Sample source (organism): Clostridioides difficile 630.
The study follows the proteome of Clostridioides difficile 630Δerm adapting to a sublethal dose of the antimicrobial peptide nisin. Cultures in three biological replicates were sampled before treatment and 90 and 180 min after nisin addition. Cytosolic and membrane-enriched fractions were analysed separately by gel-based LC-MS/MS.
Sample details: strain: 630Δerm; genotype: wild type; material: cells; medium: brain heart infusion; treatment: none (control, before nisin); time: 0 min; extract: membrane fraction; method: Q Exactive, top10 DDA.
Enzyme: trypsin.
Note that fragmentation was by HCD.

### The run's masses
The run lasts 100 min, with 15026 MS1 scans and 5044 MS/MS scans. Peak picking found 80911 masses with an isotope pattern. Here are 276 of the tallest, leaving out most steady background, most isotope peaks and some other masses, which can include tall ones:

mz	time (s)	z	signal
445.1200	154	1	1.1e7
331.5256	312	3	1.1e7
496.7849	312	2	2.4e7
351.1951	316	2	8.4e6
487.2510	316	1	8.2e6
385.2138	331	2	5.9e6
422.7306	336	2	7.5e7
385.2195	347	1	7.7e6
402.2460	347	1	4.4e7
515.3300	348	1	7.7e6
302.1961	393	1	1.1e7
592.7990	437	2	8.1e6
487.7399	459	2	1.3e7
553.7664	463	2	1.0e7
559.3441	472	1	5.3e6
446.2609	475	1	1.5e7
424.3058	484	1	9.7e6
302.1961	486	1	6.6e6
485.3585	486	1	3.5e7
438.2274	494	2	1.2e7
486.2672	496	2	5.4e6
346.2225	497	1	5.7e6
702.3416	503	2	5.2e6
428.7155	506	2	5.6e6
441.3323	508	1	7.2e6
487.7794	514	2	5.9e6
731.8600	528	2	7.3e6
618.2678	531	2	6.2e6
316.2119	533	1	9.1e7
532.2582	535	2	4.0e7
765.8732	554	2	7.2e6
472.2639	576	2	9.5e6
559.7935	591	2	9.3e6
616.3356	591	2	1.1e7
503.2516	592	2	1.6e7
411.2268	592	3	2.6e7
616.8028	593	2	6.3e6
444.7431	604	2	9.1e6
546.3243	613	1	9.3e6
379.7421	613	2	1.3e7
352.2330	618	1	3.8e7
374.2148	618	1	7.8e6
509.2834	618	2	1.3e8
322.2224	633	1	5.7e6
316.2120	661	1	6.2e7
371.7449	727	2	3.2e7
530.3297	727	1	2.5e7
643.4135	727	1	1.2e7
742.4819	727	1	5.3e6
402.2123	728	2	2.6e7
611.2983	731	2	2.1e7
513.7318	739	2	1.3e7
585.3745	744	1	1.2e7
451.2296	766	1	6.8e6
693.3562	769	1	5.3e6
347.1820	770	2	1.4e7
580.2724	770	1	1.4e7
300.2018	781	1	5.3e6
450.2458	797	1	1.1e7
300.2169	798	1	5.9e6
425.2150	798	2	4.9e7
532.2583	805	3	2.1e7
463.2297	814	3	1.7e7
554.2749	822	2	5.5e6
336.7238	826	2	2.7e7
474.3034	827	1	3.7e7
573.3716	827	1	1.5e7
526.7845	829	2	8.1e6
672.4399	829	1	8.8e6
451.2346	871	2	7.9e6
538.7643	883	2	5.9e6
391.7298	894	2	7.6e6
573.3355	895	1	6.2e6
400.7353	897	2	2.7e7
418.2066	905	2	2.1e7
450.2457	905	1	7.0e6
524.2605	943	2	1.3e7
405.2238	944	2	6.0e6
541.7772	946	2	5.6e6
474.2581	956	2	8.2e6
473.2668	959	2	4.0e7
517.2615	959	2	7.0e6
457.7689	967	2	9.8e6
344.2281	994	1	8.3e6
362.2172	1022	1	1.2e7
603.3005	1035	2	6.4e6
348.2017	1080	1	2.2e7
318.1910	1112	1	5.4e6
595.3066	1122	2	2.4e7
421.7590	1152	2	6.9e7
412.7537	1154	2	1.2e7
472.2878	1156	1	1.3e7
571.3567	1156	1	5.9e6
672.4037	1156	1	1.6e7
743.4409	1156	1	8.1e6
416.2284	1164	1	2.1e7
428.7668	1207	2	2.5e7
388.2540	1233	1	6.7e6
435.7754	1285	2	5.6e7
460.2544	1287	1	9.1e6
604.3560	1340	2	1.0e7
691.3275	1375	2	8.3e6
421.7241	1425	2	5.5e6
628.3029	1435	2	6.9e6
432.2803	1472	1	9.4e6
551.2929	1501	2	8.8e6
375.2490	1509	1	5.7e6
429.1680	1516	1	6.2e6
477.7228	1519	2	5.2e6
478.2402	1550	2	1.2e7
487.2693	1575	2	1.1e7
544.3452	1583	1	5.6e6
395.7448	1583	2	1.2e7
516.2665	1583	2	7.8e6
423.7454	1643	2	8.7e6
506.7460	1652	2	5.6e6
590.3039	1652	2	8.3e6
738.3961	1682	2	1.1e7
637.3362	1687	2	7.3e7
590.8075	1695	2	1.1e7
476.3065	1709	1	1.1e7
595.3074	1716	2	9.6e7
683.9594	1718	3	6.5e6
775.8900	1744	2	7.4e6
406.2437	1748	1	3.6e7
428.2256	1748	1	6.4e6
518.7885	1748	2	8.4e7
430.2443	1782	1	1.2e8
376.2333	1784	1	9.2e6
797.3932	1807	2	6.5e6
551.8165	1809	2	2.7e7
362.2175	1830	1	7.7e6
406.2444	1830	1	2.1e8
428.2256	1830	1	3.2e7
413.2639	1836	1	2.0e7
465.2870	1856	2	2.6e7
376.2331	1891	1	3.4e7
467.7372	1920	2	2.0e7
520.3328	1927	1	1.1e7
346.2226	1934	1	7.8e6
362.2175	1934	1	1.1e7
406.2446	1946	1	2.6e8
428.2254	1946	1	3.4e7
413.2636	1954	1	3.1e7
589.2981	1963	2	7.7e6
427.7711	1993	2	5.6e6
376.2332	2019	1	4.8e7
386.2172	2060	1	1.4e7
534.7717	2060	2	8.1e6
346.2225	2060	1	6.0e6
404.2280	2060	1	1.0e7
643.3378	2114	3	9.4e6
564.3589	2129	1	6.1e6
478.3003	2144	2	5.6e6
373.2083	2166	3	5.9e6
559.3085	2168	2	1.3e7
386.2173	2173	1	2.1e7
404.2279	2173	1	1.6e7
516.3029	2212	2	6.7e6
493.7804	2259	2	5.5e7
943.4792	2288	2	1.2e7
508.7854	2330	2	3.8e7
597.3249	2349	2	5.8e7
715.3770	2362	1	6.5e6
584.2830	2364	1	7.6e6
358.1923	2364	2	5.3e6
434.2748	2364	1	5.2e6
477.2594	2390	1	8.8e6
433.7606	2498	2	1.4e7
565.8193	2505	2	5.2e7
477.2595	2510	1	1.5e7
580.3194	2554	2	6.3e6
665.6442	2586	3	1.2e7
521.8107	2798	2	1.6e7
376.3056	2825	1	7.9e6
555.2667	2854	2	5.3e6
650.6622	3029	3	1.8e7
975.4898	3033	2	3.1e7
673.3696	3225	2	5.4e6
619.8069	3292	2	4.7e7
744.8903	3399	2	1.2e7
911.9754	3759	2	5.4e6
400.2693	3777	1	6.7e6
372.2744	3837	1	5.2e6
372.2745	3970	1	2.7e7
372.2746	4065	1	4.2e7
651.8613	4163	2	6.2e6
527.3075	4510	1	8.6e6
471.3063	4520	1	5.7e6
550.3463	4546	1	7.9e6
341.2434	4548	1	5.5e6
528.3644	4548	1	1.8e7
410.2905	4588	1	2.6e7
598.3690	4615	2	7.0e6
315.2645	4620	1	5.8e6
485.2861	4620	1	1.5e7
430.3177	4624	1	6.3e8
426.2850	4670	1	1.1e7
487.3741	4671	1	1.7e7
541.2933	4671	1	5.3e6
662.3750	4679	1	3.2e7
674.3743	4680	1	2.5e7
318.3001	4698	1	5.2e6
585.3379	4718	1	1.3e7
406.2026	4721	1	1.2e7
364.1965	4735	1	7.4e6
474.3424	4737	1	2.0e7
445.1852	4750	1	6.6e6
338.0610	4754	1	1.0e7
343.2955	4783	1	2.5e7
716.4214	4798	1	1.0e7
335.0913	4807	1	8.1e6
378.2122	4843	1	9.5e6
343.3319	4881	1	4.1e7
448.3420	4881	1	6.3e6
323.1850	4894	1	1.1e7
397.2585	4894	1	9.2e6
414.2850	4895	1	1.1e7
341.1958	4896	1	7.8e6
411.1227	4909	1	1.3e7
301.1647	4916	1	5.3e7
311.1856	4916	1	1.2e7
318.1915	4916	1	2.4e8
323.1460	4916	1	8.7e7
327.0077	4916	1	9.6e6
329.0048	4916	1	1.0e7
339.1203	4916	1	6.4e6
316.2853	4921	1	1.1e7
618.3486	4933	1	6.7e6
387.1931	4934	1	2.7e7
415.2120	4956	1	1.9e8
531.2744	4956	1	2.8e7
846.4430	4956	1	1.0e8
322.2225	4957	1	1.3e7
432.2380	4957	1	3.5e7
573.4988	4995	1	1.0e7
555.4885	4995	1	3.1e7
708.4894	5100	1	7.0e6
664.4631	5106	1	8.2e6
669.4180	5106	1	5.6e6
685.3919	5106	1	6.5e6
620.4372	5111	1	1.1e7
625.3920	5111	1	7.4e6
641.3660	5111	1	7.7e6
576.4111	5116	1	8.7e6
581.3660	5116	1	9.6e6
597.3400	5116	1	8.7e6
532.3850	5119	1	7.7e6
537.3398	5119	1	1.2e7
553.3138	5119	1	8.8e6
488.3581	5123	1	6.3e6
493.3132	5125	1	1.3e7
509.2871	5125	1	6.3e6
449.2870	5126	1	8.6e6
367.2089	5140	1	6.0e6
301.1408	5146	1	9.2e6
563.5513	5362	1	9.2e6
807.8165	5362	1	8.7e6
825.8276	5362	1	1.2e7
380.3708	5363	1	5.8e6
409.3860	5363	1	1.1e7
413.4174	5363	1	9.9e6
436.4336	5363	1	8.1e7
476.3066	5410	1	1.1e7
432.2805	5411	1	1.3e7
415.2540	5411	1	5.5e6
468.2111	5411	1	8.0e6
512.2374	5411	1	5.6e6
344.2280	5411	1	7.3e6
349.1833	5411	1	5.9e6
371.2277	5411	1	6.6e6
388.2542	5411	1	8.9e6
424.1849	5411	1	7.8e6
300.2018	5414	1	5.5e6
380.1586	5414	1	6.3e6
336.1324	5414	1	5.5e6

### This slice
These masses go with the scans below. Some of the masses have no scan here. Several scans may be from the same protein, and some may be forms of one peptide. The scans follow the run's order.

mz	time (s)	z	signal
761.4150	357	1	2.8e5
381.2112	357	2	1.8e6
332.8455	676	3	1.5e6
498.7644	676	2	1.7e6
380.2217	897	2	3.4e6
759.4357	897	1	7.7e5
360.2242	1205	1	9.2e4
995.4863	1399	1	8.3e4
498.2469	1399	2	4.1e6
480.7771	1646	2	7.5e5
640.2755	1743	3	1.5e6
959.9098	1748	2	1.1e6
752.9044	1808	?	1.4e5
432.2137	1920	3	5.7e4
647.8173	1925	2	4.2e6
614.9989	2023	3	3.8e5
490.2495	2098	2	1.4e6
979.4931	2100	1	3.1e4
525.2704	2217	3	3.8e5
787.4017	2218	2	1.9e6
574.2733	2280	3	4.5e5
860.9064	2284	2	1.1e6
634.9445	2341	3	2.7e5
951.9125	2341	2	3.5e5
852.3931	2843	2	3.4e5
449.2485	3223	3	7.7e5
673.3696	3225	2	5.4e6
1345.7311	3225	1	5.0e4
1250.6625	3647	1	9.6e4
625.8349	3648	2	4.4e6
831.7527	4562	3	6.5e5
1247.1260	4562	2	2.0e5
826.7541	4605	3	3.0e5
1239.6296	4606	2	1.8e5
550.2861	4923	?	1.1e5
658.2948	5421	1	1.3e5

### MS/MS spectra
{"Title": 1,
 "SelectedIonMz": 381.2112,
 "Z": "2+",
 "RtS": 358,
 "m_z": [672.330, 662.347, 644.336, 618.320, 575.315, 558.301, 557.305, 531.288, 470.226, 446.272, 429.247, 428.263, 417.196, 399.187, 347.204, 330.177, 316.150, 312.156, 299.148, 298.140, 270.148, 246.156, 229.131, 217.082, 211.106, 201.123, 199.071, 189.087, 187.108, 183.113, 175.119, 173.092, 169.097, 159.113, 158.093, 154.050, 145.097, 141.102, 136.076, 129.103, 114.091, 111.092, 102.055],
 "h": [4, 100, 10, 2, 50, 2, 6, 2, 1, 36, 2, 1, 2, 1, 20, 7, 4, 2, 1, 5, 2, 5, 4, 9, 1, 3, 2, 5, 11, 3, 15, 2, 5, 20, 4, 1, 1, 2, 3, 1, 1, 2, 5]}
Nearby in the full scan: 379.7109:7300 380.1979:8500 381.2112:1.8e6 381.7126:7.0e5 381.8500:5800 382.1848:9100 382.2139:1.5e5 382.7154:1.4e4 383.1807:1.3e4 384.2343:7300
ID: VSEVTAR [99%]
Peak assignments: 175.119 = y(1); 246.156 = y(2); 347.204 = y(3); 446.272 = y(4); 575.315 = y(5); 662.347 = y(6); 187.108 = b(2); 316.150 = b(3); 158.093 = y(1)-NH3; 229.131 = y(2)-NH3; 330.177 = y(3)-NH3; 428.263 = y(4)-H2O; 429.247 = y(4)-NH3; 557.305 = y(5)-H2O; 644.336 = y(6)-H2O; 169.097 = b(2)-H2O; 298.140 = b(3)-H2O; 159.113 = a(2); 145.097 = internal TA-CO; 173.092 = internal TA; 183.113 = internal VT-H2O; 189.087 = internal SE-CO; 199.071 = internal SE-H2O; 201.123 = internal VT; 217.082 = internal SE; 417.196 = internal SEVT; 102.055 = imm E

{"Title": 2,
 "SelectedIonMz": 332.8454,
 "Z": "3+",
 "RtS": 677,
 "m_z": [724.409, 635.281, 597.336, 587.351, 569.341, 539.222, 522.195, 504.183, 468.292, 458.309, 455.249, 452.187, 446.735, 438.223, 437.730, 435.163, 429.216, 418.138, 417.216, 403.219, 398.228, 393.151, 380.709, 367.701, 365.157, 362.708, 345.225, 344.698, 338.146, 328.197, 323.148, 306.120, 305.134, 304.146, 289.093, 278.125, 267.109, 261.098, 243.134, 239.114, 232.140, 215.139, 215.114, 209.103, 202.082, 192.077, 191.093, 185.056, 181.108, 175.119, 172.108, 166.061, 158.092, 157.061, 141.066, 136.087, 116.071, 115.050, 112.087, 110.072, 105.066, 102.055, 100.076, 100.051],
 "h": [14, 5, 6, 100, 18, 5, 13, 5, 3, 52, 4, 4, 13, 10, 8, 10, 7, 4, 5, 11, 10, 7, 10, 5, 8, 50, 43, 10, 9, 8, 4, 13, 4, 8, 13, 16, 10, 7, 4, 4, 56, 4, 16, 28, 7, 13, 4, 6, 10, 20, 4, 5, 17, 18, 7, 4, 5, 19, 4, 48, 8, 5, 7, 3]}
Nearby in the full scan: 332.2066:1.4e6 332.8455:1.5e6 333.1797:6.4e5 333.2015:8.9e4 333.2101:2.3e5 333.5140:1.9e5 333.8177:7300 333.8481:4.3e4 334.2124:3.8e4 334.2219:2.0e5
ID: SNAHELLGR [99%]
Peak assignments: 175.119 = y(1); 232.140 = y(2); 345.225 = y(3); 458.309 = y(4); 587.351 = y(5); 724.409 = y(6); 362.708 = y(6) 2+; 398.228 = y(7) 2+; 455.249 = y(8) 2+; 202.082 = b(2); 539.222 = b(5); 158.092 = y(1)-NH3; 215.114 = y(2)-NH3; 328.197 = y(3)-NH3; 569.341 = y(5)-H2O; 446.735 = y(8)-NH3 2+; 185.056 = b(2)-NH3; 393.151 = b(4)-NH3; 522.195 = b(5)-NH3; 635.281 = b(6)-NH3; 181.108 = internal AH-CO; 209.103 = internal AH; 215.139 = internal EL-CO; 239.114 = internal HE-CO; 243.134 = internal EL; 267.109 = internal HE; 323.148 = internal NAH; 338.146 = internal AHE; 452.187 = internal NAHE; 102.055 = imm E; 110.072 = imm H; 112.087 = imm R-NH3

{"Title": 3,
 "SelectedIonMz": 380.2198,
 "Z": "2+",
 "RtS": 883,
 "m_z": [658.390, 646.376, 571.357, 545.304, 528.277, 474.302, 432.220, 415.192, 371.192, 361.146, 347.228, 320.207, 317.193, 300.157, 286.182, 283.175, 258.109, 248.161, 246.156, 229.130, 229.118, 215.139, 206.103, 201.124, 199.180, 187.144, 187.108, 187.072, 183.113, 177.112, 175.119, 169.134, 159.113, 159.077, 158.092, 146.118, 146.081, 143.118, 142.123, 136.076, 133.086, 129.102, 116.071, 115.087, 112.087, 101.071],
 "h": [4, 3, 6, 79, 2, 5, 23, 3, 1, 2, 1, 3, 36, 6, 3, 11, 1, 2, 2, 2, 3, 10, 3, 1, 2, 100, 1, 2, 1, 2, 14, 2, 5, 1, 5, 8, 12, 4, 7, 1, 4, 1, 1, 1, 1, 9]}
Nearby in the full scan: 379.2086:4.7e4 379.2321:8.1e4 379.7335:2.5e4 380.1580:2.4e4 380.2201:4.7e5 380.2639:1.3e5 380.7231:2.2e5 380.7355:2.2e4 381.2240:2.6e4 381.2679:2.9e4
ID: TIIDAAR [99%]
Peak assignments: 175.119 = y(1); 246.156 = y(2); 317.193 = y(3); 432.220 = y(4); 545.304 = y(5); 658.390 = y(6); 215.139 = b(2); 158.092 = y(1)-NH3; 229.130 = y(2)-NH3; 415.192 = y(4)-NH3; 528.277 = y(5)-NH3; 187.144 = a(2); 159.077 = internal DA-CO; 187.072 = internal DA; 201.124 = internal ID-CO; 229.118 = internal ID; 258.109 = internal DAA; 300.157 = internal IDA; 371.192 = internal IDAA; 112.087 = imm R-NH3

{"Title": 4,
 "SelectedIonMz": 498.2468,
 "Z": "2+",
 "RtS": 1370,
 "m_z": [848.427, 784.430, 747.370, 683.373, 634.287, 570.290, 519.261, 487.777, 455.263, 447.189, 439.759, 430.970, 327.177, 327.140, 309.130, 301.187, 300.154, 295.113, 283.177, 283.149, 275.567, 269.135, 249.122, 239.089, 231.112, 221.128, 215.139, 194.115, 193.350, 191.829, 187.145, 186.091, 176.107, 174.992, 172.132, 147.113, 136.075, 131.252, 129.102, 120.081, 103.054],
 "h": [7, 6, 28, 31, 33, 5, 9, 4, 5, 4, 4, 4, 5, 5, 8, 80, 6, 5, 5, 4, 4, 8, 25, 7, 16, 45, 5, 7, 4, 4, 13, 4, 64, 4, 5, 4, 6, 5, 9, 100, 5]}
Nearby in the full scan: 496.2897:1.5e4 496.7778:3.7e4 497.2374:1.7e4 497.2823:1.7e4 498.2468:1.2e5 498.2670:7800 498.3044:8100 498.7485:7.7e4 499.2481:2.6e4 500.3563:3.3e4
ID: FTLDAM(ox)PGK [99%]
Peak assignments: 147.113 = y(1); 301.187 = y(3); 519.261 = y(5); 634.287 = y(6); 747.370 = y(7); 848.427 = y(8); 249.122 = b(2); 129.102 = y(1)-H2O; 283.177 = y(3)-H2O; 455.263 = y(5)-CH4SO; 570.290 = y(6)-CH4SO; 309.130 = y(6)-NH3 2+; 683.373 = y(7)-CH4SO; 231.112 = b(2)-H2O; 221.128 = a(2); 187.145 = internal TL-CO; 215.139 = internal TL; 300.154 = internal LDA; 447.189 = internal LDAM(ox); 120.081 = imm F

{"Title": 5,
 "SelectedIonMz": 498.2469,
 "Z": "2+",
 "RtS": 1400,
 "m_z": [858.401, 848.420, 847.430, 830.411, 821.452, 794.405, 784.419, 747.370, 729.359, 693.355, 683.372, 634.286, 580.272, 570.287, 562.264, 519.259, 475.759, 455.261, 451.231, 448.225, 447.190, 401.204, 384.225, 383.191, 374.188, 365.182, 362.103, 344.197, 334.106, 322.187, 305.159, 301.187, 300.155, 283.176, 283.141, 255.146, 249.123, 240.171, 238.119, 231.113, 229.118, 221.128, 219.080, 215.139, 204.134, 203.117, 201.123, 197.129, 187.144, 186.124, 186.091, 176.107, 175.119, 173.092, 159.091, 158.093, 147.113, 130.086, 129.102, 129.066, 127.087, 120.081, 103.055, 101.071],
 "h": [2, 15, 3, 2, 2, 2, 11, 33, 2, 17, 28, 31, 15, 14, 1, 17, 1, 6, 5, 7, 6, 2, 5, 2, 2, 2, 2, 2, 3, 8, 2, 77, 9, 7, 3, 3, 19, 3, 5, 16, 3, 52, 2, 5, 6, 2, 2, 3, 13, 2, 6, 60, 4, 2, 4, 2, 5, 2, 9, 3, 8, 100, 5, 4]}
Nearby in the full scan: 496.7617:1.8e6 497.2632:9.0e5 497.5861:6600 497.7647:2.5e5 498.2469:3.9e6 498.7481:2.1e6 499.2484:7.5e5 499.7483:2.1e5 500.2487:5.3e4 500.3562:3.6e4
Same precursor as scan 4. Shared peaks include scan 4's b(2), y(1), y(3), y(5), y(6), y(7) and y(8).
ID: FTLDAM(ox)PGK [99%]
Peak assignments: 147.113 = y(1); 204.134 = y(2); 301.187 = y(3); 448.225 = y(4); 519.259 = y(5); 634.286 = y(6); 747.370 = y(7); 374.188 = y(7) 2+; 848.420 = y(8); 249.123 = b(2); 129.102 = y(1)-H2O; 130.086 = y(1)-NH3; 186.124 = y(2)-H2O; 283.176 = y(3)-H2O; 384.225 = y(4)-CH4SO; 455.261 = y(5)-CH4SO; 570.287 = y(6)-CH4SO; 683.372 = y(7)-CH4SO; 729.359 = y(7)-H2O; 365.182 = y(7)-H2O 2+; 784.419 = y(8)-CH4SO; 830.411 = y(8)-H2O; 231.113 = b(2)-H2O; 344.197 = b(3)-H2O; 221.128 = a(2); 187.144 = internal TL-CO; 197.129 = internal TL-H2O; 201.123 = internal LD-CO; 215.139 = internal TL; 219.080 = internal AM(ox); 229.118 = internal LD; 300.155 = internal LDA; 334.106 = internal DAM(ox); 401.204 = internal TLDA; 447.190 = internal LDAM(ox); 120.081 = imm F

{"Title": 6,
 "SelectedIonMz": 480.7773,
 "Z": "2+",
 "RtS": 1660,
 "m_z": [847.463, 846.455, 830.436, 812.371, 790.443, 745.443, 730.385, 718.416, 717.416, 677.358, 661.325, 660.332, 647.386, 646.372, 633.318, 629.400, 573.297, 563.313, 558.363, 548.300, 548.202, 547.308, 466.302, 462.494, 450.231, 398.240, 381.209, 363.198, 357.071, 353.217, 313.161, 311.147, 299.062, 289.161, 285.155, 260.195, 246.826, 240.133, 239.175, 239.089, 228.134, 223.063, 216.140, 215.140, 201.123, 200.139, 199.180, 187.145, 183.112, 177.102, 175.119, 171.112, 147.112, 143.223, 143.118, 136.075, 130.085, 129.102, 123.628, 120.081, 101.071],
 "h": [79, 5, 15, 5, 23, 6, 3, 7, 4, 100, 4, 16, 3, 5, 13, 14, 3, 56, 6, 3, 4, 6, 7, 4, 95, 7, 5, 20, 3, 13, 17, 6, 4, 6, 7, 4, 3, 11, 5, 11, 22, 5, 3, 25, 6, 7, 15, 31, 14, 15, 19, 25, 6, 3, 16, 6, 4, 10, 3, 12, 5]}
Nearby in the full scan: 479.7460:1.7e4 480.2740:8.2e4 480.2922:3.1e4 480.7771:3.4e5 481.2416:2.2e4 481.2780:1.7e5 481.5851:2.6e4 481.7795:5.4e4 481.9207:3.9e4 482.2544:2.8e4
ID: LGLNLSSTR [99%]
Peak assignments: 175.119 = y(1); 363.198 = y(3); 450.231 = y(4); 563.313 = y(5); 677.358 = y(6); 790.443 = y(7); 847.463 = y(8); 171.112 = b(2); 398.240 = b(4); 660.332 = y(6)-NH3; 830.436 = y(8)-NH3; 381.209 = b(4)-NH3; 143.118 = a(2); 183.112 = internal LS-H2O; 200.139 = internal LN-CO; 201.123 = internal LS; 228.134 = internal LN; 285.155 = internal GLN

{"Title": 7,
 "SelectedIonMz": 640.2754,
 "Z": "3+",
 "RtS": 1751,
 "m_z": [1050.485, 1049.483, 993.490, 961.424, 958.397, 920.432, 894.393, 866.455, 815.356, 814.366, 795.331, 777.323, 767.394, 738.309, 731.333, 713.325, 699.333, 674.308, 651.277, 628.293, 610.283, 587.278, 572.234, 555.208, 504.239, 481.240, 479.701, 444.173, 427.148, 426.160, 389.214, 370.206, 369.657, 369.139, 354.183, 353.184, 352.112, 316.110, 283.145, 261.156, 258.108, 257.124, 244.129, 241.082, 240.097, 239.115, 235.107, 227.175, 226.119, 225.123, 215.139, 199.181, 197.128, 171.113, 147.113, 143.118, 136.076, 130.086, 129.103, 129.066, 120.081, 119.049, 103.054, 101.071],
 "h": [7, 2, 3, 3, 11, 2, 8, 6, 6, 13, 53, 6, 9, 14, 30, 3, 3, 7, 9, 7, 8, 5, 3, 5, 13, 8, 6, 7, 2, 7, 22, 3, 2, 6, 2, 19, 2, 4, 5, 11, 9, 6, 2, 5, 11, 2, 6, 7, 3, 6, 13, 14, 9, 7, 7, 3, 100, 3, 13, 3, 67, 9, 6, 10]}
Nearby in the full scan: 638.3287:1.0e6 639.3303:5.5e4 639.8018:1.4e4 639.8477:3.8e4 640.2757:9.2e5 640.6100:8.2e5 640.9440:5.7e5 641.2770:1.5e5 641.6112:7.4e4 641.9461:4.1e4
ID: ELQQEADFYGSM(ox)DGANK [98%]
Peak assignments: 147.113 = y(1); 261.156 = y(2); 389.214 = y(4); 504.239 = y(5); 651.277 = y(6); 738.309 = y(7); 369.657 = y(7) 2+; 795.331 = y(8); 958.397 = y(9); 479.701 = y(9) 2+; 628.293 = b(5); 699.333 = b(6); 961.424 = b(8); 129.103 = y(1)-H2O; 130.086 = y(1)-NH3; 244.129 = y(2)-NH3; 587.278 = y(6)-CH4SO; 674.308 = y(7)-CH4SO; 731.333 = y(8)-CH4SO; 777.323 = y(8)-H2O; 894.393 = y(9)-CH4SO; 225.123 = b(2)-H2O; 353.184 = b(3)-H2O; 481.240 = b(4)-H2O; 610.283 = b(5)-H2O; 215.139 = a(2); 129.066 = internal GA; 240.097 = internal QE-H2O; 257.124 = internal QQ; 258.108 = internal QE; 370.206 = internal LQQ; 444.173 = internal QEAD; 101.071 = imm Q; 120.081 = imm F; 136.076 = imm Y

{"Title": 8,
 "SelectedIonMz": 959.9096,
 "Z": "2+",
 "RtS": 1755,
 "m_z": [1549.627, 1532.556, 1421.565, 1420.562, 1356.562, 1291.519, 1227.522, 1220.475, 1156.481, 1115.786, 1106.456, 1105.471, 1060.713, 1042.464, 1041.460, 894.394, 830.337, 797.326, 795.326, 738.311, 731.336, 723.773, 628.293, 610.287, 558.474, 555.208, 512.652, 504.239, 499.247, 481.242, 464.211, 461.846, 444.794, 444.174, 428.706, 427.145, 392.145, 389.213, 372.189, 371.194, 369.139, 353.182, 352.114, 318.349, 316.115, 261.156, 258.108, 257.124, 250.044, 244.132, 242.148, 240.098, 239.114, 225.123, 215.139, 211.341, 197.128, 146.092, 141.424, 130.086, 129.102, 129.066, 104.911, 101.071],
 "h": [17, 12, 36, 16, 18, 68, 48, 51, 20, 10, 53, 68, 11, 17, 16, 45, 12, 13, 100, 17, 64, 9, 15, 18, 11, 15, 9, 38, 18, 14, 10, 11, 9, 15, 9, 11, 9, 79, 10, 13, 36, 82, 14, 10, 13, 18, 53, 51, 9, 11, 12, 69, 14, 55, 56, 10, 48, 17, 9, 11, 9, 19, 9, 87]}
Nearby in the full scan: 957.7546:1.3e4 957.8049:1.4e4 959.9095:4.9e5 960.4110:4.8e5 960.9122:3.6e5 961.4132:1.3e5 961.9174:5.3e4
Same neutral mass as scan 7, in a different charge state and at about the same time. The peaks in common include scan 7's b(5), y(2), y(4), y(5), y(7) and y(8).
ID: ELQQEADFYGSM(ox)DGANK [99%]
Peak assignments: 261.156 = y(2); 389.213 = y(4); 504.239 = y(5); 738.311 = y(7); 795.326 = y(8); 1105.471 = y(10); 1220.475 = y(11); 1291.519 = y(12); 1420.562 = y(13); 371.194 = b(3); 499.247 = b(4); 628.293 = b(5); 129.102 = y(1)-H2O; 130.086 = y(1)-NH3; 244.132 = y(2)-NH3; 372.189 = y(4)-NH3; 894.394 = y(9)-CH4SO; 1041.460 = y(10)-CH4SO; 1156.481 = y(11)-CH4SO; 1227.522 = y(12)-CH4SO; 1356.562 = y(13)-CH4SO; 830.337 = y(15)-NH3 2+; 225.123 = b(2)-H2O; 353.182 = b(3)-H2O; 481.242 = b(4)-H2O; 610.287 = b(5)-H2O; 797.326 = b(7)-NH3; 215.139 = a(2); 129.066 = internal GA; 240.098 = internal QE-H2O; 242.148 = internal LQ; 257.124 = internal QQ; 258.108 = internal QE; 316.115 = internal EAD; 444.174 = internal QEAD; 101.071 = imm Q; 1042.464 = y(10)-CH4SO iso1

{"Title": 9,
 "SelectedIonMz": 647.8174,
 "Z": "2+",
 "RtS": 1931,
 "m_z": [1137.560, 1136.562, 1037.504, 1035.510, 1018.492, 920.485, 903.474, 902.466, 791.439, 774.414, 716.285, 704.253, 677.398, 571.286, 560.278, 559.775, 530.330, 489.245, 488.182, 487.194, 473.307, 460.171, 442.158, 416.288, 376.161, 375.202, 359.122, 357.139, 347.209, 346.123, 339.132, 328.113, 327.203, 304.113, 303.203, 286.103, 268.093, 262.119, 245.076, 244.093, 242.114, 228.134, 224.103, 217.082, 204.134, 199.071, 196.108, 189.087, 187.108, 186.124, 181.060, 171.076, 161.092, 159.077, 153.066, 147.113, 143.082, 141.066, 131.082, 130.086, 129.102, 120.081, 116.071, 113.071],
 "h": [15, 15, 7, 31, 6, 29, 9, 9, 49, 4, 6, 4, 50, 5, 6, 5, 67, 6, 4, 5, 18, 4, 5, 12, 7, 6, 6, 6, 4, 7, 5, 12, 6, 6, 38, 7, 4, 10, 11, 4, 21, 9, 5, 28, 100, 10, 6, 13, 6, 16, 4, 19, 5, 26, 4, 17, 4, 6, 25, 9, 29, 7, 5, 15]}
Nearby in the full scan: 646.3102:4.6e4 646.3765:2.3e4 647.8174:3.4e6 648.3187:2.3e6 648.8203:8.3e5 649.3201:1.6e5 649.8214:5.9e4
ID: ASTDENFGGLVGK [99%]
Peak assignments: 147.113 = y(1); 204.134 = y(2); 303.203 = y(3); 416.288 = y(4); 473.307 = y(5); 530.330 = y(6); 677.398 = y(7); 791.439 = y(8); 920.485 = y(9); 1035.510 = y(10); 1136.562 = y(11); 159.077 = b(2); 129.102 = y(1)-H2O; 130.086 = y(1)-NH3; 186.124 = y(2)-H2O; 187.108 = y(2)-NH3; 774.414 = y(8)-NH3; 902.466 = y(9)-H2O; 1018.492 = y(10)-NH3; 559.775 = y(11)-H2O 2+; 141.066 = b(2)-H2O; 242.114 = b(3)-H2O; 357.139 = b(4)-H2O; 131.082 = a(2); 161.092 = internal ST-CO; 171.076 = internal ST-H2O; 189.087 = internal ST; 199.071 = internal TD-H2O; 217.082 = internal TD; 228.134 = internal GGL; 244.093 = internal EN; 245.076 = internal DE; 262.119 = internal NF; 286.103 = internal STD-H2O; 304.113 = internal STD; 327.203 = internal GGLV; 328.113 = internal TDE-H2O; 346.123 = internal TDE; 359.122 = internal DEN; 375.202 = internal FGGL; 376.161 = internal NFGG; 460.171 = internal TDEN; 120.081 = imm F; 560.278 = y(11)-H2O 2+ iso1; 903.474 = y(9)-H2O iso1; 1137.560 = y(11) iso1

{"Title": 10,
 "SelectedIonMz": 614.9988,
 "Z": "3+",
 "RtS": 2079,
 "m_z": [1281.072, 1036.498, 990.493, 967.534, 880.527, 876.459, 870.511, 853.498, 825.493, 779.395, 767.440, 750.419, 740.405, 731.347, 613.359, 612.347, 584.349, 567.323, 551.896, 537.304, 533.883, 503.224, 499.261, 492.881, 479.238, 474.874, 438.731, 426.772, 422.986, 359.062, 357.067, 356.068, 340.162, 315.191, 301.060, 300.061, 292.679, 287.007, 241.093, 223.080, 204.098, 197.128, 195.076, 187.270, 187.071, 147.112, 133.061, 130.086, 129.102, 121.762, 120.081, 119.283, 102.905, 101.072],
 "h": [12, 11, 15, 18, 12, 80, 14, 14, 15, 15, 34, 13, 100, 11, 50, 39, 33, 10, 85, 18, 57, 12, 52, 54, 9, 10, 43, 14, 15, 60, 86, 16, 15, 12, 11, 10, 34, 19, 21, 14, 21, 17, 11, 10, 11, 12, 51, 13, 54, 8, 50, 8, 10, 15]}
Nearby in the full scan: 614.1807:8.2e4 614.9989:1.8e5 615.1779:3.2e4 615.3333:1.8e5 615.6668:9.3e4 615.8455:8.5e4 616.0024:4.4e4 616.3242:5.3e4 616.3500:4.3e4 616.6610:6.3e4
ID: IRDNLQLNPNQYNIK [99%]
Peak assignments: 147.112 = y(1); 537.304 = y(4); 779.395 = y(6); 876.459 = y(7); 438.731 = y(7) 2+; 990.493 = y(8); 499.261 = b(4); 612.347 = b(5); 740.405 = b(6); 853.498 = b(7); 967.534 = b(8); 129.102 = y(1)-H2O; 130.086 = y(1)-NH3; 584.349 = a(5); 825.493 = a(7); 340.162 = internal PNQ; 503.224 = internal PNQY; 101.072 = imm Q

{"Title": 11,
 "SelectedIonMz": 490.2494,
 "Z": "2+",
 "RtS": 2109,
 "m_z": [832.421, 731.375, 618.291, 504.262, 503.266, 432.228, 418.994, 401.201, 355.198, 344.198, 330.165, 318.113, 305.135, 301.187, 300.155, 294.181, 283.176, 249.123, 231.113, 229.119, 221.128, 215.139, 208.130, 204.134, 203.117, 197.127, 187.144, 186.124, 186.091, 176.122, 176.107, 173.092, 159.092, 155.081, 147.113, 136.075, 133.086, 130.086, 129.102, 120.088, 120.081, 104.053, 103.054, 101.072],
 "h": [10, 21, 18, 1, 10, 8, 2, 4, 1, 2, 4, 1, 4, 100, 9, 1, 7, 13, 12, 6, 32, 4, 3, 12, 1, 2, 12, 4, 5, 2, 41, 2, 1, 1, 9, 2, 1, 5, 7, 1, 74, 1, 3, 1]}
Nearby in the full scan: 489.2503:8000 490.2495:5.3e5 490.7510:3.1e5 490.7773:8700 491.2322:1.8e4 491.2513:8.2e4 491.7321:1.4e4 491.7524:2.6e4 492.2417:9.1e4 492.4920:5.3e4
Against scan 4, the neutral mass is about 15.99 Da lighter. Recurring here: that scan's b(2), y(1) and y(3). Shifted by that mass: that scan's y(5) to 503.266, y(6) to 618.291, y(7) to 731.375, y(8) to 832.421.
ID: FTLDAMPGK [99%]
Peak assignments: 147.113 = y(1); 204.134 = y(2); 301.187 = y(3); 432.228 = y(4); 503.266 = y(5); 618.291 = y(6); 731.375 = y(7); 832.421 = y(8); 249.123 = b(2); 129.102 = y(1)-H2O; 130.086 = y(1)-NH3; 186.124 = y(2)-H2O; 283.176 = y(3)-H2O; 231.113 = b(2)-H2O; 344.198 = b(3)-H2O; 221.128 = a(2); 155.081 = internal PG; 187.144 = internal TL-CO; 197.127 = internal TL-H2O; 215.139 = internal TL; 229.119 = internal LD; 300.155 = internal LDA; 318.113 = internal DAM; 330.165 = internal TLD; 401.201 = internal TLDA; 104.053 = imm M; 120.081 = imm F

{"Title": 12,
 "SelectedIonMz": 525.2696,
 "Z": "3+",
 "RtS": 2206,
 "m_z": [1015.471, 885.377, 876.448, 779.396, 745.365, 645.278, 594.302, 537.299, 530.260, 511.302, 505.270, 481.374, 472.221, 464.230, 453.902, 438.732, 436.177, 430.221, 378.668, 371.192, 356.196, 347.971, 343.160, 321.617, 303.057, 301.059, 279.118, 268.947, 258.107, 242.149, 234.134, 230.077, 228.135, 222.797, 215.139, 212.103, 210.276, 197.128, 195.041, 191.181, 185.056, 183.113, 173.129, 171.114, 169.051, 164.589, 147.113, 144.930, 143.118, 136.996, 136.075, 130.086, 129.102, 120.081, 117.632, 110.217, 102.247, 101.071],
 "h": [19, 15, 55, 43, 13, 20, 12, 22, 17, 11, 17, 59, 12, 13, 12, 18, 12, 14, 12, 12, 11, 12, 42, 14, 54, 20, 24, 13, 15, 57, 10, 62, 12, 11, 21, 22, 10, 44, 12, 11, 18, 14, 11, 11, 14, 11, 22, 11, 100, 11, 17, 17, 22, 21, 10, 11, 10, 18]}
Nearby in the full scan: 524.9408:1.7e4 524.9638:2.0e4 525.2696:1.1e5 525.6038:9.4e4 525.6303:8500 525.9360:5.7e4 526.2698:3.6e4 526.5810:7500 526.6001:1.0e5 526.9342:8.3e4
Against scan 10, this peptide measures about 269.19 Da lighter. The peaks in common include that scan's y(1), y(4), y(6), y(7) and y(7) 2+. Shifted by that mass: that scan's b(4) to 230.077 (b(2) here), b(5) to 343.160 (b(3) here).
ID: DNLQLNPNQYNIK [99%]
Peak assignments: 147.113 = y(1); 537.299 = y(4); 779.396 = y(6); 876.448 = y(7); 438.732 = y(7) 2+; 230.077 = b(2); 343.160 = b(3); 129.102 = y(1)-H2O; 130.086 = y(1)-NH3; 430.221 = y(7)-NH3 2+; 101.071 = imm Q; 136.075 = imm Y

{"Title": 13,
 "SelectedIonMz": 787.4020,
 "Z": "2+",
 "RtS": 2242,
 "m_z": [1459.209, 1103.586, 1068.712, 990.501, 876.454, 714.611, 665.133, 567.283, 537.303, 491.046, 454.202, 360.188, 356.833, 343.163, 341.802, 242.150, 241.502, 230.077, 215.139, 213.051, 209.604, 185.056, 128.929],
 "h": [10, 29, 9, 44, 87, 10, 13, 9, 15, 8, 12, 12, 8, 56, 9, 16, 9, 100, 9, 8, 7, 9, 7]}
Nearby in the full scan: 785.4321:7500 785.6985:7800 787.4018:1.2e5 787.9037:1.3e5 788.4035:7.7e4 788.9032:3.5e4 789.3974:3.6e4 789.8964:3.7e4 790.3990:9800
Same neutral mass as scan 12, in a different charge state. Recurring here: that scan's b(2), b(3), y(4) and y(7).
ID: DNLQLNPNQYNIK [99%]
Peak assignments: 537.303 = y(4); 876.454 = y(7); 990.501 = y(8); 1103.586 = y(9); 230.077 = b(2); 343.163 = b(3); 213.051 = b(2)-NH3; 567.283 = b(5)-NH3; 242.150 = internal LQ; 454.202 = internal NPNQ

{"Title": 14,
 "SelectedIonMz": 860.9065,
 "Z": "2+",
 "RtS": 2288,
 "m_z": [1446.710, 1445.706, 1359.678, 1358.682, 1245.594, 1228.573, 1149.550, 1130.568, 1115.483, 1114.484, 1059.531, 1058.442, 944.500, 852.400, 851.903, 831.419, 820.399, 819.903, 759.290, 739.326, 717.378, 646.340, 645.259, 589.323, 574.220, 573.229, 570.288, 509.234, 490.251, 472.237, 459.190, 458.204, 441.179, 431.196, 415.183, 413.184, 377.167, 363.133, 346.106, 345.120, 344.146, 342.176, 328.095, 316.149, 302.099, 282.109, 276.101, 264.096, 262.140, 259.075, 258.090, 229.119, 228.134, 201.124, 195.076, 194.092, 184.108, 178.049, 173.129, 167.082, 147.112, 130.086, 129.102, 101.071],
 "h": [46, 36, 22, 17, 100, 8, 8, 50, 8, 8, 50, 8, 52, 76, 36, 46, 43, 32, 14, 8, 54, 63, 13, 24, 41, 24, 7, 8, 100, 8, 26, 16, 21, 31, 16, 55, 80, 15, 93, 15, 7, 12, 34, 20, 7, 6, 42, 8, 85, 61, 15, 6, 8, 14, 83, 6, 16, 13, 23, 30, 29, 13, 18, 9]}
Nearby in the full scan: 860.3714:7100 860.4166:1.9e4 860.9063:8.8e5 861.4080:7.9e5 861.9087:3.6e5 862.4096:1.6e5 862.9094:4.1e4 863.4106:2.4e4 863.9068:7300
ID: QM(ox)SIDADLNAGVIDDK [99%]
Peak assignments: 147.112 = y(1); 262.140 = y(2); 377.167 = y(3); 490.251 = y(4); 589.323 = y(5); 646.340 = y(6); 717.378 = y(7); 831.419 = y(8); 944.500 = y(9); 1059.531 = y(10); 1130.568 = y(11); 1245.594 = y(12); 1358.682 = y(13); 1445.706 = y(14); 276.101 = b(2); 363.133 = b(3); 129.102 = y(1)-H2O; 130.086 = y(1)-NH3; 472.237 = y(4)-H2O; 1228.573 = y(12)-NH3; 258.090 = b(2)-H2O; 259.075 = b(2)-NH3; 345.120 = b(3)-H2O; 346.106 = b(3)-NH3; 458.204 = b(4)-H2O; 459.190 = b(4)-NH3; 573.229 = b(5)-H2O; 574.220 = b(5)-NH3; 645.259 = b(6)-NH3; 759.290 = b(7)-H2O; 1058.442 = b(10)-NH3; 1114.484 = b(11)-H2O; 101.071 = a(1); 851.903 = precursor-H2O 2+; 852.400 = precursor-NH3 2+; 173.129 = internal SI-CO; 201.124 = internal SI; 228.134 = internal LN; 229.119 = internal ID; 302.099 = internal DAD; 316.149 = internal SID; 342.176 = internal NAGV; 344.146 = internal IDD; 415.183 = internal IDAD; 1115.483 = b(11)-H2O iso1; 1359.678 = y(13) iso1; 1446.710 = y(14) iso1

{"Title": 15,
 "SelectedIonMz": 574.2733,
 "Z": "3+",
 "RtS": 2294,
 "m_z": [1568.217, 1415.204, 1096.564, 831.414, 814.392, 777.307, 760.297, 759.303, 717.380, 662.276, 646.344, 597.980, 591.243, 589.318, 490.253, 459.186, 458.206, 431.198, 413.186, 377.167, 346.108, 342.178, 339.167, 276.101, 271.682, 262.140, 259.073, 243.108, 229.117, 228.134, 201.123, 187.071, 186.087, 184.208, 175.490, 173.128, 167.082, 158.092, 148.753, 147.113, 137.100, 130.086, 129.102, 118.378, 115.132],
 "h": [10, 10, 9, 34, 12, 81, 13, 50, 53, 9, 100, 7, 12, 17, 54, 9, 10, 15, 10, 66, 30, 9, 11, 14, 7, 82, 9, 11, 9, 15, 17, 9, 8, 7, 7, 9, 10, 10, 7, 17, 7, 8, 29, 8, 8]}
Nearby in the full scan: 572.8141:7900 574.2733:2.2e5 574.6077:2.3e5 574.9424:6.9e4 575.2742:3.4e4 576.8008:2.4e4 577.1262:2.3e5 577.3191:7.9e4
The same neutral mass as scan 14, in a different charge state and at about the same time. The peaks in common include scan 14's y(1), y(2), y(3), y(4), y(5), y(6), y(7) and y(8).
ID: QM(ox)SIDADLNAGVIDDK [99%]
Peak assignments: 147.113 = y(1); 262.140 = y(2); 377.167 = y(3); 490.253 = y(4); 589.318 = y(5); 646.344 = y(6); 717.380 = y(7); 831.414 = y(8); 276.101 = b(2); 591.243 = b(5); 662.276 = b(6); 777.307 = b(7); 129.102 = y(1)-H2O; 130.086 = y(1)-NH3; 814.392 = y(8)-NH3; 259.073 = b(2)-NH3; 346.108 = b(3)-NH3; 458.206 = b(4)-H2O; 459.186 = b(4)-NH3; 759.303 = b(7)-H2O; 158.092 = internal NA-CO; 173.128 = internal SI-CO; 186.087 = internal NA; 187.071 = internal DA; 201.123 = internal SI; 228.134 = internal LN; 229.117 = internal ID; 243.108 = internal NAG; 342.178 = internal NAGV

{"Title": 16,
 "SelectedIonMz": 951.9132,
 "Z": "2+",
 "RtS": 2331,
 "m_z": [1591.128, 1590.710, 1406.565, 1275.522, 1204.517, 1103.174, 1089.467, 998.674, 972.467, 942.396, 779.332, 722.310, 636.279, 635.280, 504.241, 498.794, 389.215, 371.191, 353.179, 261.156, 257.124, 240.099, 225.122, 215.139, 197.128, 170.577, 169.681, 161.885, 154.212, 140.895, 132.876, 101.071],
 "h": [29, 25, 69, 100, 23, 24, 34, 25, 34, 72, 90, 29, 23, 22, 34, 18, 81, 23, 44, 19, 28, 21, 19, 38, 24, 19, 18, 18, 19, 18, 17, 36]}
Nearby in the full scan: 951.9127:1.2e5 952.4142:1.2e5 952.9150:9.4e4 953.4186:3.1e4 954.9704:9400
Compared with scan 7, this peptide measures about 15.99 Da lighter. The peaks in common include scan 7's y(2), y(4) and y(5). Moved by the same mass: that scan's y(6) to 635.280, y(7) to 722.310, y(8) to 779.332, y(9) to 942.396.
ID: ELQQEADFYGSMDGANK [99%]
Peak assignments: 261.156 = y(2); 389.215 = y(4); 504.241 = y(5); 635.280 = y(6); 722.310 = y(7); 779.332 = y(8); 942.396 = y(9); 1089.467 = y(10); 1275.522 = y(12); 371.191 = b(3); 225.122 = b(2)-H2O; 353.179 = b(3)-H2O; 215.139 = a(2); 257.124 = internal QQ; 101.071 = imm Q

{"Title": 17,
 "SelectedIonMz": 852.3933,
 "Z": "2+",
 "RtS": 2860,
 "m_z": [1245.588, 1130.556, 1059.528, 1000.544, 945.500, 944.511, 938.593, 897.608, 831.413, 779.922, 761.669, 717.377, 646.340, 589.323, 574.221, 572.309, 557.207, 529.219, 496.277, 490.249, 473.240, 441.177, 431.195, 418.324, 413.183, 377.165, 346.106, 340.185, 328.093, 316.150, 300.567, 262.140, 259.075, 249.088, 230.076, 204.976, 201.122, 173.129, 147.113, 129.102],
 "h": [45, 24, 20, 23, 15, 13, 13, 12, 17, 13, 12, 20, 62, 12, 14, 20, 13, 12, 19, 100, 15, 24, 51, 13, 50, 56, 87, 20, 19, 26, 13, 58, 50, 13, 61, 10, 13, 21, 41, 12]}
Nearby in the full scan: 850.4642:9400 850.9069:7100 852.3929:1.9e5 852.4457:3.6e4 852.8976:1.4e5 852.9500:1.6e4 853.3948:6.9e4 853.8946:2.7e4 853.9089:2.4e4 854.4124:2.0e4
Compared with scan 15, the neutral mass is about 17.03 Da lighter. Recurring here: that scan's y(1), y(2), y(3), y(4), y(5), y(6), y(7) and y(8). Moved by the same mass: scan 15's b(2) to 259.075, b(5) to 574.221.
ID: (pyro)-QM(ox)SIDADLNAGVIDDK [99%]
Peak assignments: 147.113 = y(1); 262.140 = y(2); 377.165 = y(3); 490.249 = y(4); 589.323 = y(5); 646.340 = y(6); 717.377 = y(7); 831.413 = y(8); 944.511 = y(9); 1059.528 = y(10); 1130.556 = y(11); 1245.588 = y(12); 259.075 = b(2); 346.106 = b(3); 574.221 = b(5); 129.102 = y(1)-H2O; 328.093 = b(3)-H2O; 441.177 = b(4)-H2O; 173.129 = internal SI-CO; 201.122 = internal SI; 316.150 = internal SID

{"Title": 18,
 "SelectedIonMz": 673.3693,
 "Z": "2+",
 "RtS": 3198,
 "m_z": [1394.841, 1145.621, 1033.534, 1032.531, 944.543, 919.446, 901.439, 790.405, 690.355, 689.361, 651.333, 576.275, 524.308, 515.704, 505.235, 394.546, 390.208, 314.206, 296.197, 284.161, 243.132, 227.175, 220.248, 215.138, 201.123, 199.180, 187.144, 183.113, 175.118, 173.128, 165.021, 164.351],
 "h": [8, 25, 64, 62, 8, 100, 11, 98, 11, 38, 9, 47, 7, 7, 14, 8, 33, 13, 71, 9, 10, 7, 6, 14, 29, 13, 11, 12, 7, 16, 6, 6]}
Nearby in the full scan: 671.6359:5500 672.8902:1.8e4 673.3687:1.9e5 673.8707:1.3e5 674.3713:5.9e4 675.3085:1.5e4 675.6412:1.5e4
ID: VTILETLADQSR [99%]
Peak assignments: 175.118 = y(1); 390.208 = y(3); 505.235 = y(4); 576.275 = y(5); 689.361 = y(6); 790.405 = y(7); 919.446 = y(8); 1032.531 = y(9); 1145.621 = y(10); 201.123 = b(2); 314.206 = b(3); 901.439 = y(8)-H2O; 183.113 = b(2)-H2O; 296.197 = b(3)-H2O; 173.128 = a(2); 187.144 = internal TI-CO; 199.180 = internal IL-CO; 215.138 = internal TI; 227.175 = internal IL; 243.132 = internal LE; 1033.534 = y(9) iso1

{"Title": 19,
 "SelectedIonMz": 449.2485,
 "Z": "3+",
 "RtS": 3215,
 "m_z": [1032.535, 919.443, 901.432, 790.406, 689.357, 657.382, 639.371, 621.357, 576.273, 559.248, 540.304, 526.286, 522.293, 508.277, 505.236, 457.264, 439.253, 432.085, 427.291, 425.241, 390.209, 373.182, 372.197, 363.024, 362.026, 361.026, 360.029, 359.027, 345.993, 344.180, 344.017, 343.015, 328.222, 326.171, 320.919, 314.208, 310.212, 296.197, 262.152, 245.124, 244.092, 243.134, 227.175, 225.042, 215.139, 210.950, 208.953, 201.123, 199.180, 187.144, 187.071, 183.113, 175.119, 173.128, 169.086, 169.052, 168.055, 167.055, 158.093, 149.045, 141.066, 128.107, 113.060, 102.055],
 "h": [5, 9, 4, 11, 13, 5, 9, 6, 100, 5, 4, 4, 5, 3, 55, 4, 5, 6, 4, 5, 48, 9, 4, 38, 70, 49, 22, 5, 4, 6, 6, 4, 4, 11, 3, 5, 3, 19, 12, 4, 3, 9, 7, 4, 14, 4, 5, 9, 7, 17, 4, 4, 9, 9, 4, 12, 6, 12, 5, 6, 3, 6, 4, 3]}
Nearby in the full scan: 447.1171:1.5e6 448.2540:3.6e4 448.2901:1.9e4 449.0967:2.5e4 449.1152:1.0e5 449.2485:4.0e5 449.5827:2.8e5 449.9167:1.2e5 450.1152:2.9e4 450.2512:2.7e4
The same neutral mass as scan 18, in a different charge state and at about the same time. Recurring here: scan 18's y(1), y(3), y(4), y(5), y(6), y(7), y(8) and y(9).
ID: VTILETLADQSR [99%]
Peak assignments: 175.119 = y(1); 262.152 = y(2); 390.209 = y(3); 505.236 = y(4); 576.273 = y(5); 689.357 = y(6); 790.406 = y(7); 919.443 = y(8); 1032.535 = y(9); 201.123 = b(2); 314.208 = b(3); 427.291 = b(4); 657.382 = b(6); 158.093 = y(1)-NH3; 245.124 = y(2)-NH3; 372.197 = y(3)-H2O; 373.182 = y(3)-NH3; 559.248 = y(5)-NH3; 901.432 = y(8)-H2O; 183.113 = b(2)-H2O; 296.197 = b(3)-H2O; 639.371 = b(6)-H2O; 173.128 = a(2); 187.071 = internal AD; 187.144 = internal TI-CO; 199.180 = internal IL-CO; 215.139 = internal TI; 227.175 = internal IL; 243.134 = internal LE; 244.092 = internal DQ; 310.212 = internal TIL-H2O; 326.171 = internal LET-H2O; 328.222 = internal TIL; 344.180 = internal LET; 457.264 = internal TILE; 102.055 = imm E

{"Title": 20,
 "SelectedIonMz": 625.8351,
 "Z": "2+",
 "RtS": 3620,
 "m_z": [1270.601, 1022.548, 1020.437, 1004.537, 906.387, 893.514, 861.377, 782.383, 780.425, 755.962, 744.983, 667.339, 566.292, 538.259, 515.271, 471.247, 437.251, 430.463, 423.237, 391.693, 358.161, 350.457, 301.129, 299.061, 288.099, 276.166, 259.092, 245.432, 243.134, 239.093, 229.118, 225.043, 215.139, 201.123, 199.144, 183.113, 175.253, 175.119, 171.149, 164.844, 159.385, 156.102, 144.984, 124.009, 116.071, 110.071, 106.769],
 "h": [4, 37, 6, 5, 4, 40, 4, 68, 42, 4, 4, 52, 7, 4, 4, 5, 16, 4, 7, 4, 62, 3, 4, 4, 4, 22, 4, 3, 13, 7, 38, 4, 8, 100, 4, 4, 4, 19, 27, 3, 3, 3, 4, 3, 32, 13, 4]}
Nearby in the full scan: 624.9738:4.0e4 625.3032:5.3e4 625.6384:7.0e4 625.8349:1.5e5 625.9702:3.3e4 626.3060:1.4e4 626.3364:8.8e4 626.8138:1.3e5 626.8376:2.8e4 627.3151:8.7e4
ID: DIELLTEYVR [99%]
Peak assignments: 175.119 = y(1); 437.251 = y(3); 566.292 = y(4); 667.339 = y(5); 780.425 = y(6); 893.514 = y(7); 1022.548 = y(8); 229.118 = b(2); 358.161 = b(3); 471.247 = b(4); 1004.537 = y(8)-H2O; 201.123 = a(2); 215.139 = internal LT; 243.134 = internal IE

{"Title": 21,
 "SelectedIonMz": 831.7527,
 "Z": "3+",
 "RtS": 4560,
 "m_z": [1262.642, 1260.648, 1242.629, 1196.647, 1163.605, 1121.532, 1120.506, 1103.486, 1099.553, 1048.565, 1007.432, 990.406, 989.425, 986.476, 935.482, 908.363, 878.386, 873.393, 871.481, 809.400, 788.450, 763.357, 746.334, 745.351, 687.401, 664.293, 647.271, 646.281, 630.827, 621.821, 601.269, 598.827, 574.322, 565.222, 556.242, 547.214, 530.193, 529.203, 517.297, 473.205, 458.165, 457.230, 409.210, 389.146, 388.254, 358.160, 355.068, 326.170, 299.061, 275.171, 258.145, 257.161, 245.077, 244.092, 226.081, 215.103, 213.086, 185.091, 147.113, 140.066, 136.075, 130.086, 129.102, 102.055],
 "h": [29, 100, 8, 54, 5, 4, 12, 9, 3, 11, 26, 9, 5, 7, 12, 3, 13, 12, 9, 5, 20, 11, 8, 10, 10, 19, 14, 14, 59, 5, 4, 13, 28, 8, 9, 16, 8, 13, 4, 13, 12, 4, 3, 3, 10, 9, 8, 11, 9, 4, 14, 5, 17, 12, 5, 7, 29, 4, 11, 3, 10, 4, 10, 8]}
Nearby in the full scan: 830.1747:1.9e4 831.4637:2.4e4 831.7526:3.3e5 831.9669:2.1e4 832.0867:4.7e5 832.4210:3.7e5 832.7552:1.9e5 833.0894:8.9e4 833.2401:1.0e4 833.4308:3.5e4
ID: ENYSAVVDELIPDLM(ox)TLGEIQK [99%]
Peak assignments: 147.113 = y(1); 275.171 = y(2); 388.254 = y(3); 517.297 = y(4); 574.322 = y(5); 687.401 = y(6); 788.450 = y(7); 935.482 = y(8); 1048.565 = y(9); 1163.605 = y(10); 1260.648 = y(11); 630.827 = y(11) 2+; 244.092 = b(2); 565.222 = b(5); 664.293 = b(6); 763.357 = b(7); 878.386 = b(8); 1007.432 = b(9); 1120.506 = b(10); 129.102 = y(1)-H2O; 130.086 = y(1)-NH3; 257.161 = y(2)-H2O; 258.145 = y(2)-NH3; 871.481 = y(8)-CH4SO; 1196.647 = y(11)-CH4SO; 1242.629 = y(11)-H2O; 598.827 = y(11)-CH4SO 2+; 621.821 = y(11)-H2O 2+; 226.081 = b(2)-H2O; 389.146 = b(3)-H2O; 547.214 = b(5)-H2O; 646.281 = b(6)-H2O; 647.271 = b(6)-NH3; 745.351 = b(7)-H2O; 746.334 = b(7)-NH3; 989.425 = b(9)-H2O; 990.406 = b(9)-NH3; 1103.486 = b(10)-NH3; 102.055 = a(1); 185.091 = internal PD-CO; 213.086 = internal PD; 215.103 = internal VD; 245.077 = internal DE; 326.170 = internal IPD; 358.160 = internal DEL; 457.230 = internal VDEL; 473.205 = internal PDLM(ox); 136.075 = imm Y

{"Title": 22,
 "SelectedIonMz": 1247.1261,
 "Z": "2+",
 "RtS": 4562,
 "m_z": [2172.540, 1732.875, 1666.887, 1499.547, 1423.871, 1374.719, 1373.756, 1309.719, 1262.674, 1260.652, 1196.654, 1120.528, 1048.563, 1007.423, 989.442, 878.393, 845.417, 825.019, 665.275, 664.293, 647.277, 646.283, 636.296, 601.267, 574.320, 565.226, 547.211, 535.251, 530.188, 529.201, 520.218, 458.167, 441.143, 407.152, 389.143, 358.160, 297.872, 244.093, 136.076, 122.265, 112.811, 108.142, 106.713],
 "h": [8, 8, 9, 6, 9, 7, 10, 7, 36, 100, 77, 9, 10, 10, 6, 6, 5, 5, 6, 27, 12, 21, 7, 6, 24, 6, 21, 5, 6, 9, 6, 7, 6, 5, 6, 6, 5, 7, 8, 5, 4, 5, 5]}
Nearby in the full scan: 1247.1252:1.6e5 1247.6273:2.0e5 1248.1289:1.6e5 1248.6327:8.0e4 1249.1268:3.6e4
Same neutral mass as scan 21, at another charge and at about the same time. Shared peaks include scan 21's b(5), b(6), b(8), b(9), b(10), y(5), y(9) and y(11).
ID: ENYSAVVDELIPDLM(ox)TLGEIQK [90%]
Peak assignments: 574.320 = y(5); 1048.563 = y(9); 1260.652 = y(11); 1373.756 = y(12); 244.093 = b(2); 407.152 = b(3); 565.226 = b(5); 664.293 = b(6); 878.393 = b(8); 1007.423 = b(9); 1120.528 = b(10); 1196.654 = y(11)-CH4SO; 1666.887 = y(15)-CH4SO; 389.143 = b(3)-H2O; 547.211 = b(5)-H2O; 646.283 = b(6)-H2O; 647.277 = b(6)-NH3; 636.296 = a(6); 358.160 = internal DEL; 136.076 = imm Y

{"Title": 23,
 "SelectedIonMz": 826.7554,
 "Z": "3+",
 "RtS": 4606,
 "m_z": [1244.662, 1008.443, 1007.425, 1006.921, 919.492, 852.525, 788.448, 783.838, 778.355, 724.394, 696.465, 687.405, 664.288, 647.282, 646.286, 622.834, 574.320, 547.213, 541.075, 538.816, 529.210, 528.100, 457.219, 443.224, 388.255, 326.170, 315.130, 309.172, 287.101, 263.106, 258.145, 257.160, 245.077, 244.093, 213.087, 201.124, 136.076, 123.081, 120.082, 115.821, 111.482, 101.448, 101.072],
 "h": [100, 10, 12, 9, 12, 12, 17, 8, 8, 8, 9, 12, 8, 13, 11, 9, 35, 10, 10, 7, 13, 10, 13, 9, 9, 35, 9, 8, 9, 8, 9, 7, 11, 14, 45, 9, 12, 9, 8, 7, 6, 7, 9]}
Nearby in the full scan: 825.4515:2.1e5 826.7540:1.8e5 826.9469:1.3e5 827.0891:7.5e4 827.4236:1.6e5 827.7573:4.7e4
ID: ENYSAVVDELIPDLMTLGEIQK at M+1 [90%]
Peak assignments: 388.255 = y(3); 574.320 = y(5); 687.405 = y(6); 788.448 = y(7); 919.492 = y(8); 1244.662 = y(11); 622.834 = y(11) 2+; 244.093 = b(2); 664.288 = b(6); 1007.425 = b(9); 257.160 = y(2)-H2O; 258.145 = y(2)-NH3; 547.213 = b(5)-H2O; 646.286 = b(6)-H2O; 213.087 = internal PD; 245.077 = internal DE; 326.170 = internal IPD; 101.072 = imm Q; 136.076 = imm Y

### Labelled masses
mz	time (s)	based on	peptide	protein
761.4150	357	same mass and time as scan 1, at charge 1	VSEVTAR	flhA
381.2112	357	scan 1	VSEVTAR	flhA
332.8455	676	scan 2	SNAHELLGR	flhA
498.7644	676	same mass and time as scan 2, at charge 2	SNAHELLGR	flhA
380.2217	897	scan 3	TIIDAAR	flhA
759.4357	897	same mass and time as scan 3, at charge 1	TIIDAAR	flhA
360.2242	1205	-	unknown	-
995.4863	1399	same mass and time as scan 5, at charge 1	FTLDAM(ox)PGK	flhA
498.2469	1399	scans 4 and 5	FTLDAM(ox)PGK	flhA
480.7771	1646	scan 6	LGLNLSSTR	flhA
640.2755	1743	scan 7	ELQQEADFYGSM(ox)DGANK	flhA
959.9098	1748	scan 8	ELQQEADFYGSM(ox)DGANK	flhA
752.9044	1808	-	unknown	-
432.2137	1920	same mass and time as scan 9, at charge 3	ASTDENFGGLVGK	flhA
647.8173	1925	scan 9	ASTDENFGGLVGK	flhA
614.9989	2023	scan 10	IRDNLQLNPNQYNIK	flhA
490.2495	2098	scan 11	FTLDAMPGK	flhA
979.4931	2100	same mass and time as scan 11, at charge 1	FTLDAMPGK	flhA
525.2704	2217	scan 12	DNLQLNPNQYNIK	flhA
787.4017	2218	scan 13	DNLQLNPNQYNIK	flhA
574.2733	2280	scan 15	QM(ox)SIDADLNAGVIDDK	flhA
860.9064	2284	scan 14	QM(ox)SIDADLNAGVIDDK	flhA
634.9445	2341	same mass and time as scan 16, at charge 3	ELQQEADFYGSMDGANK	flhA
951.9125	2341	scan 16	ELQQEADFYGSMDGANK	flhA
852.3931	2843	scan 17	(pyro)-QM(ox)SIDADLNAGVIDDK	flhA
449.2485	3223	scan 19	VTILETLADQSR	flhA
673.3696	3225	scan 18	VTILETLADQSR	flhA
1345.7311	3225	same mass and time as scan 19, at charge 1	VTILETLADQSR	flhA
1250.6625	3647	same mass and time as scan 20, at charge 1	DIELLTEYVR	flhA
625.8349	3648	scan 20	DIELLTEYVR	flhA
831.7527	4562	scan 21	ENYSAVVDELIPDLM(ox)TLGEIQK	flhA
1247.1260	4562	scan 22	ENYSAVVDELIPDLM(ox)TLGEIQK	flhA
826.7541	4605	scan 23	ENYSAVVDELIPDLMTLGEIQK at M+1	flhA
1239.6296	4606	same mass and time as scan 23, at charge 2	ENYSAVVDELIPDLMTLGEIQK at M+1	flhA
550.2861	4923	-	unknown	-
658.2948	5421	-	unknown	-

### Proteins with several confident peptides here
- Scans 1, 2, 3, 4, 5, 6, 7, 8, 9, 10, 11, 12, 13, 14, 15, 16, 17, 18, 19, 20, 21, 22 and 23: 13 peptides of Flagellar biosynthesis protein FlhA (flhA, Q18CZ8). These scans cover residues 76-84, 133-164, 172-188, 256-268, 394-408, 485-493, 498-526, 542-553 and 557-566 of its 691 residues.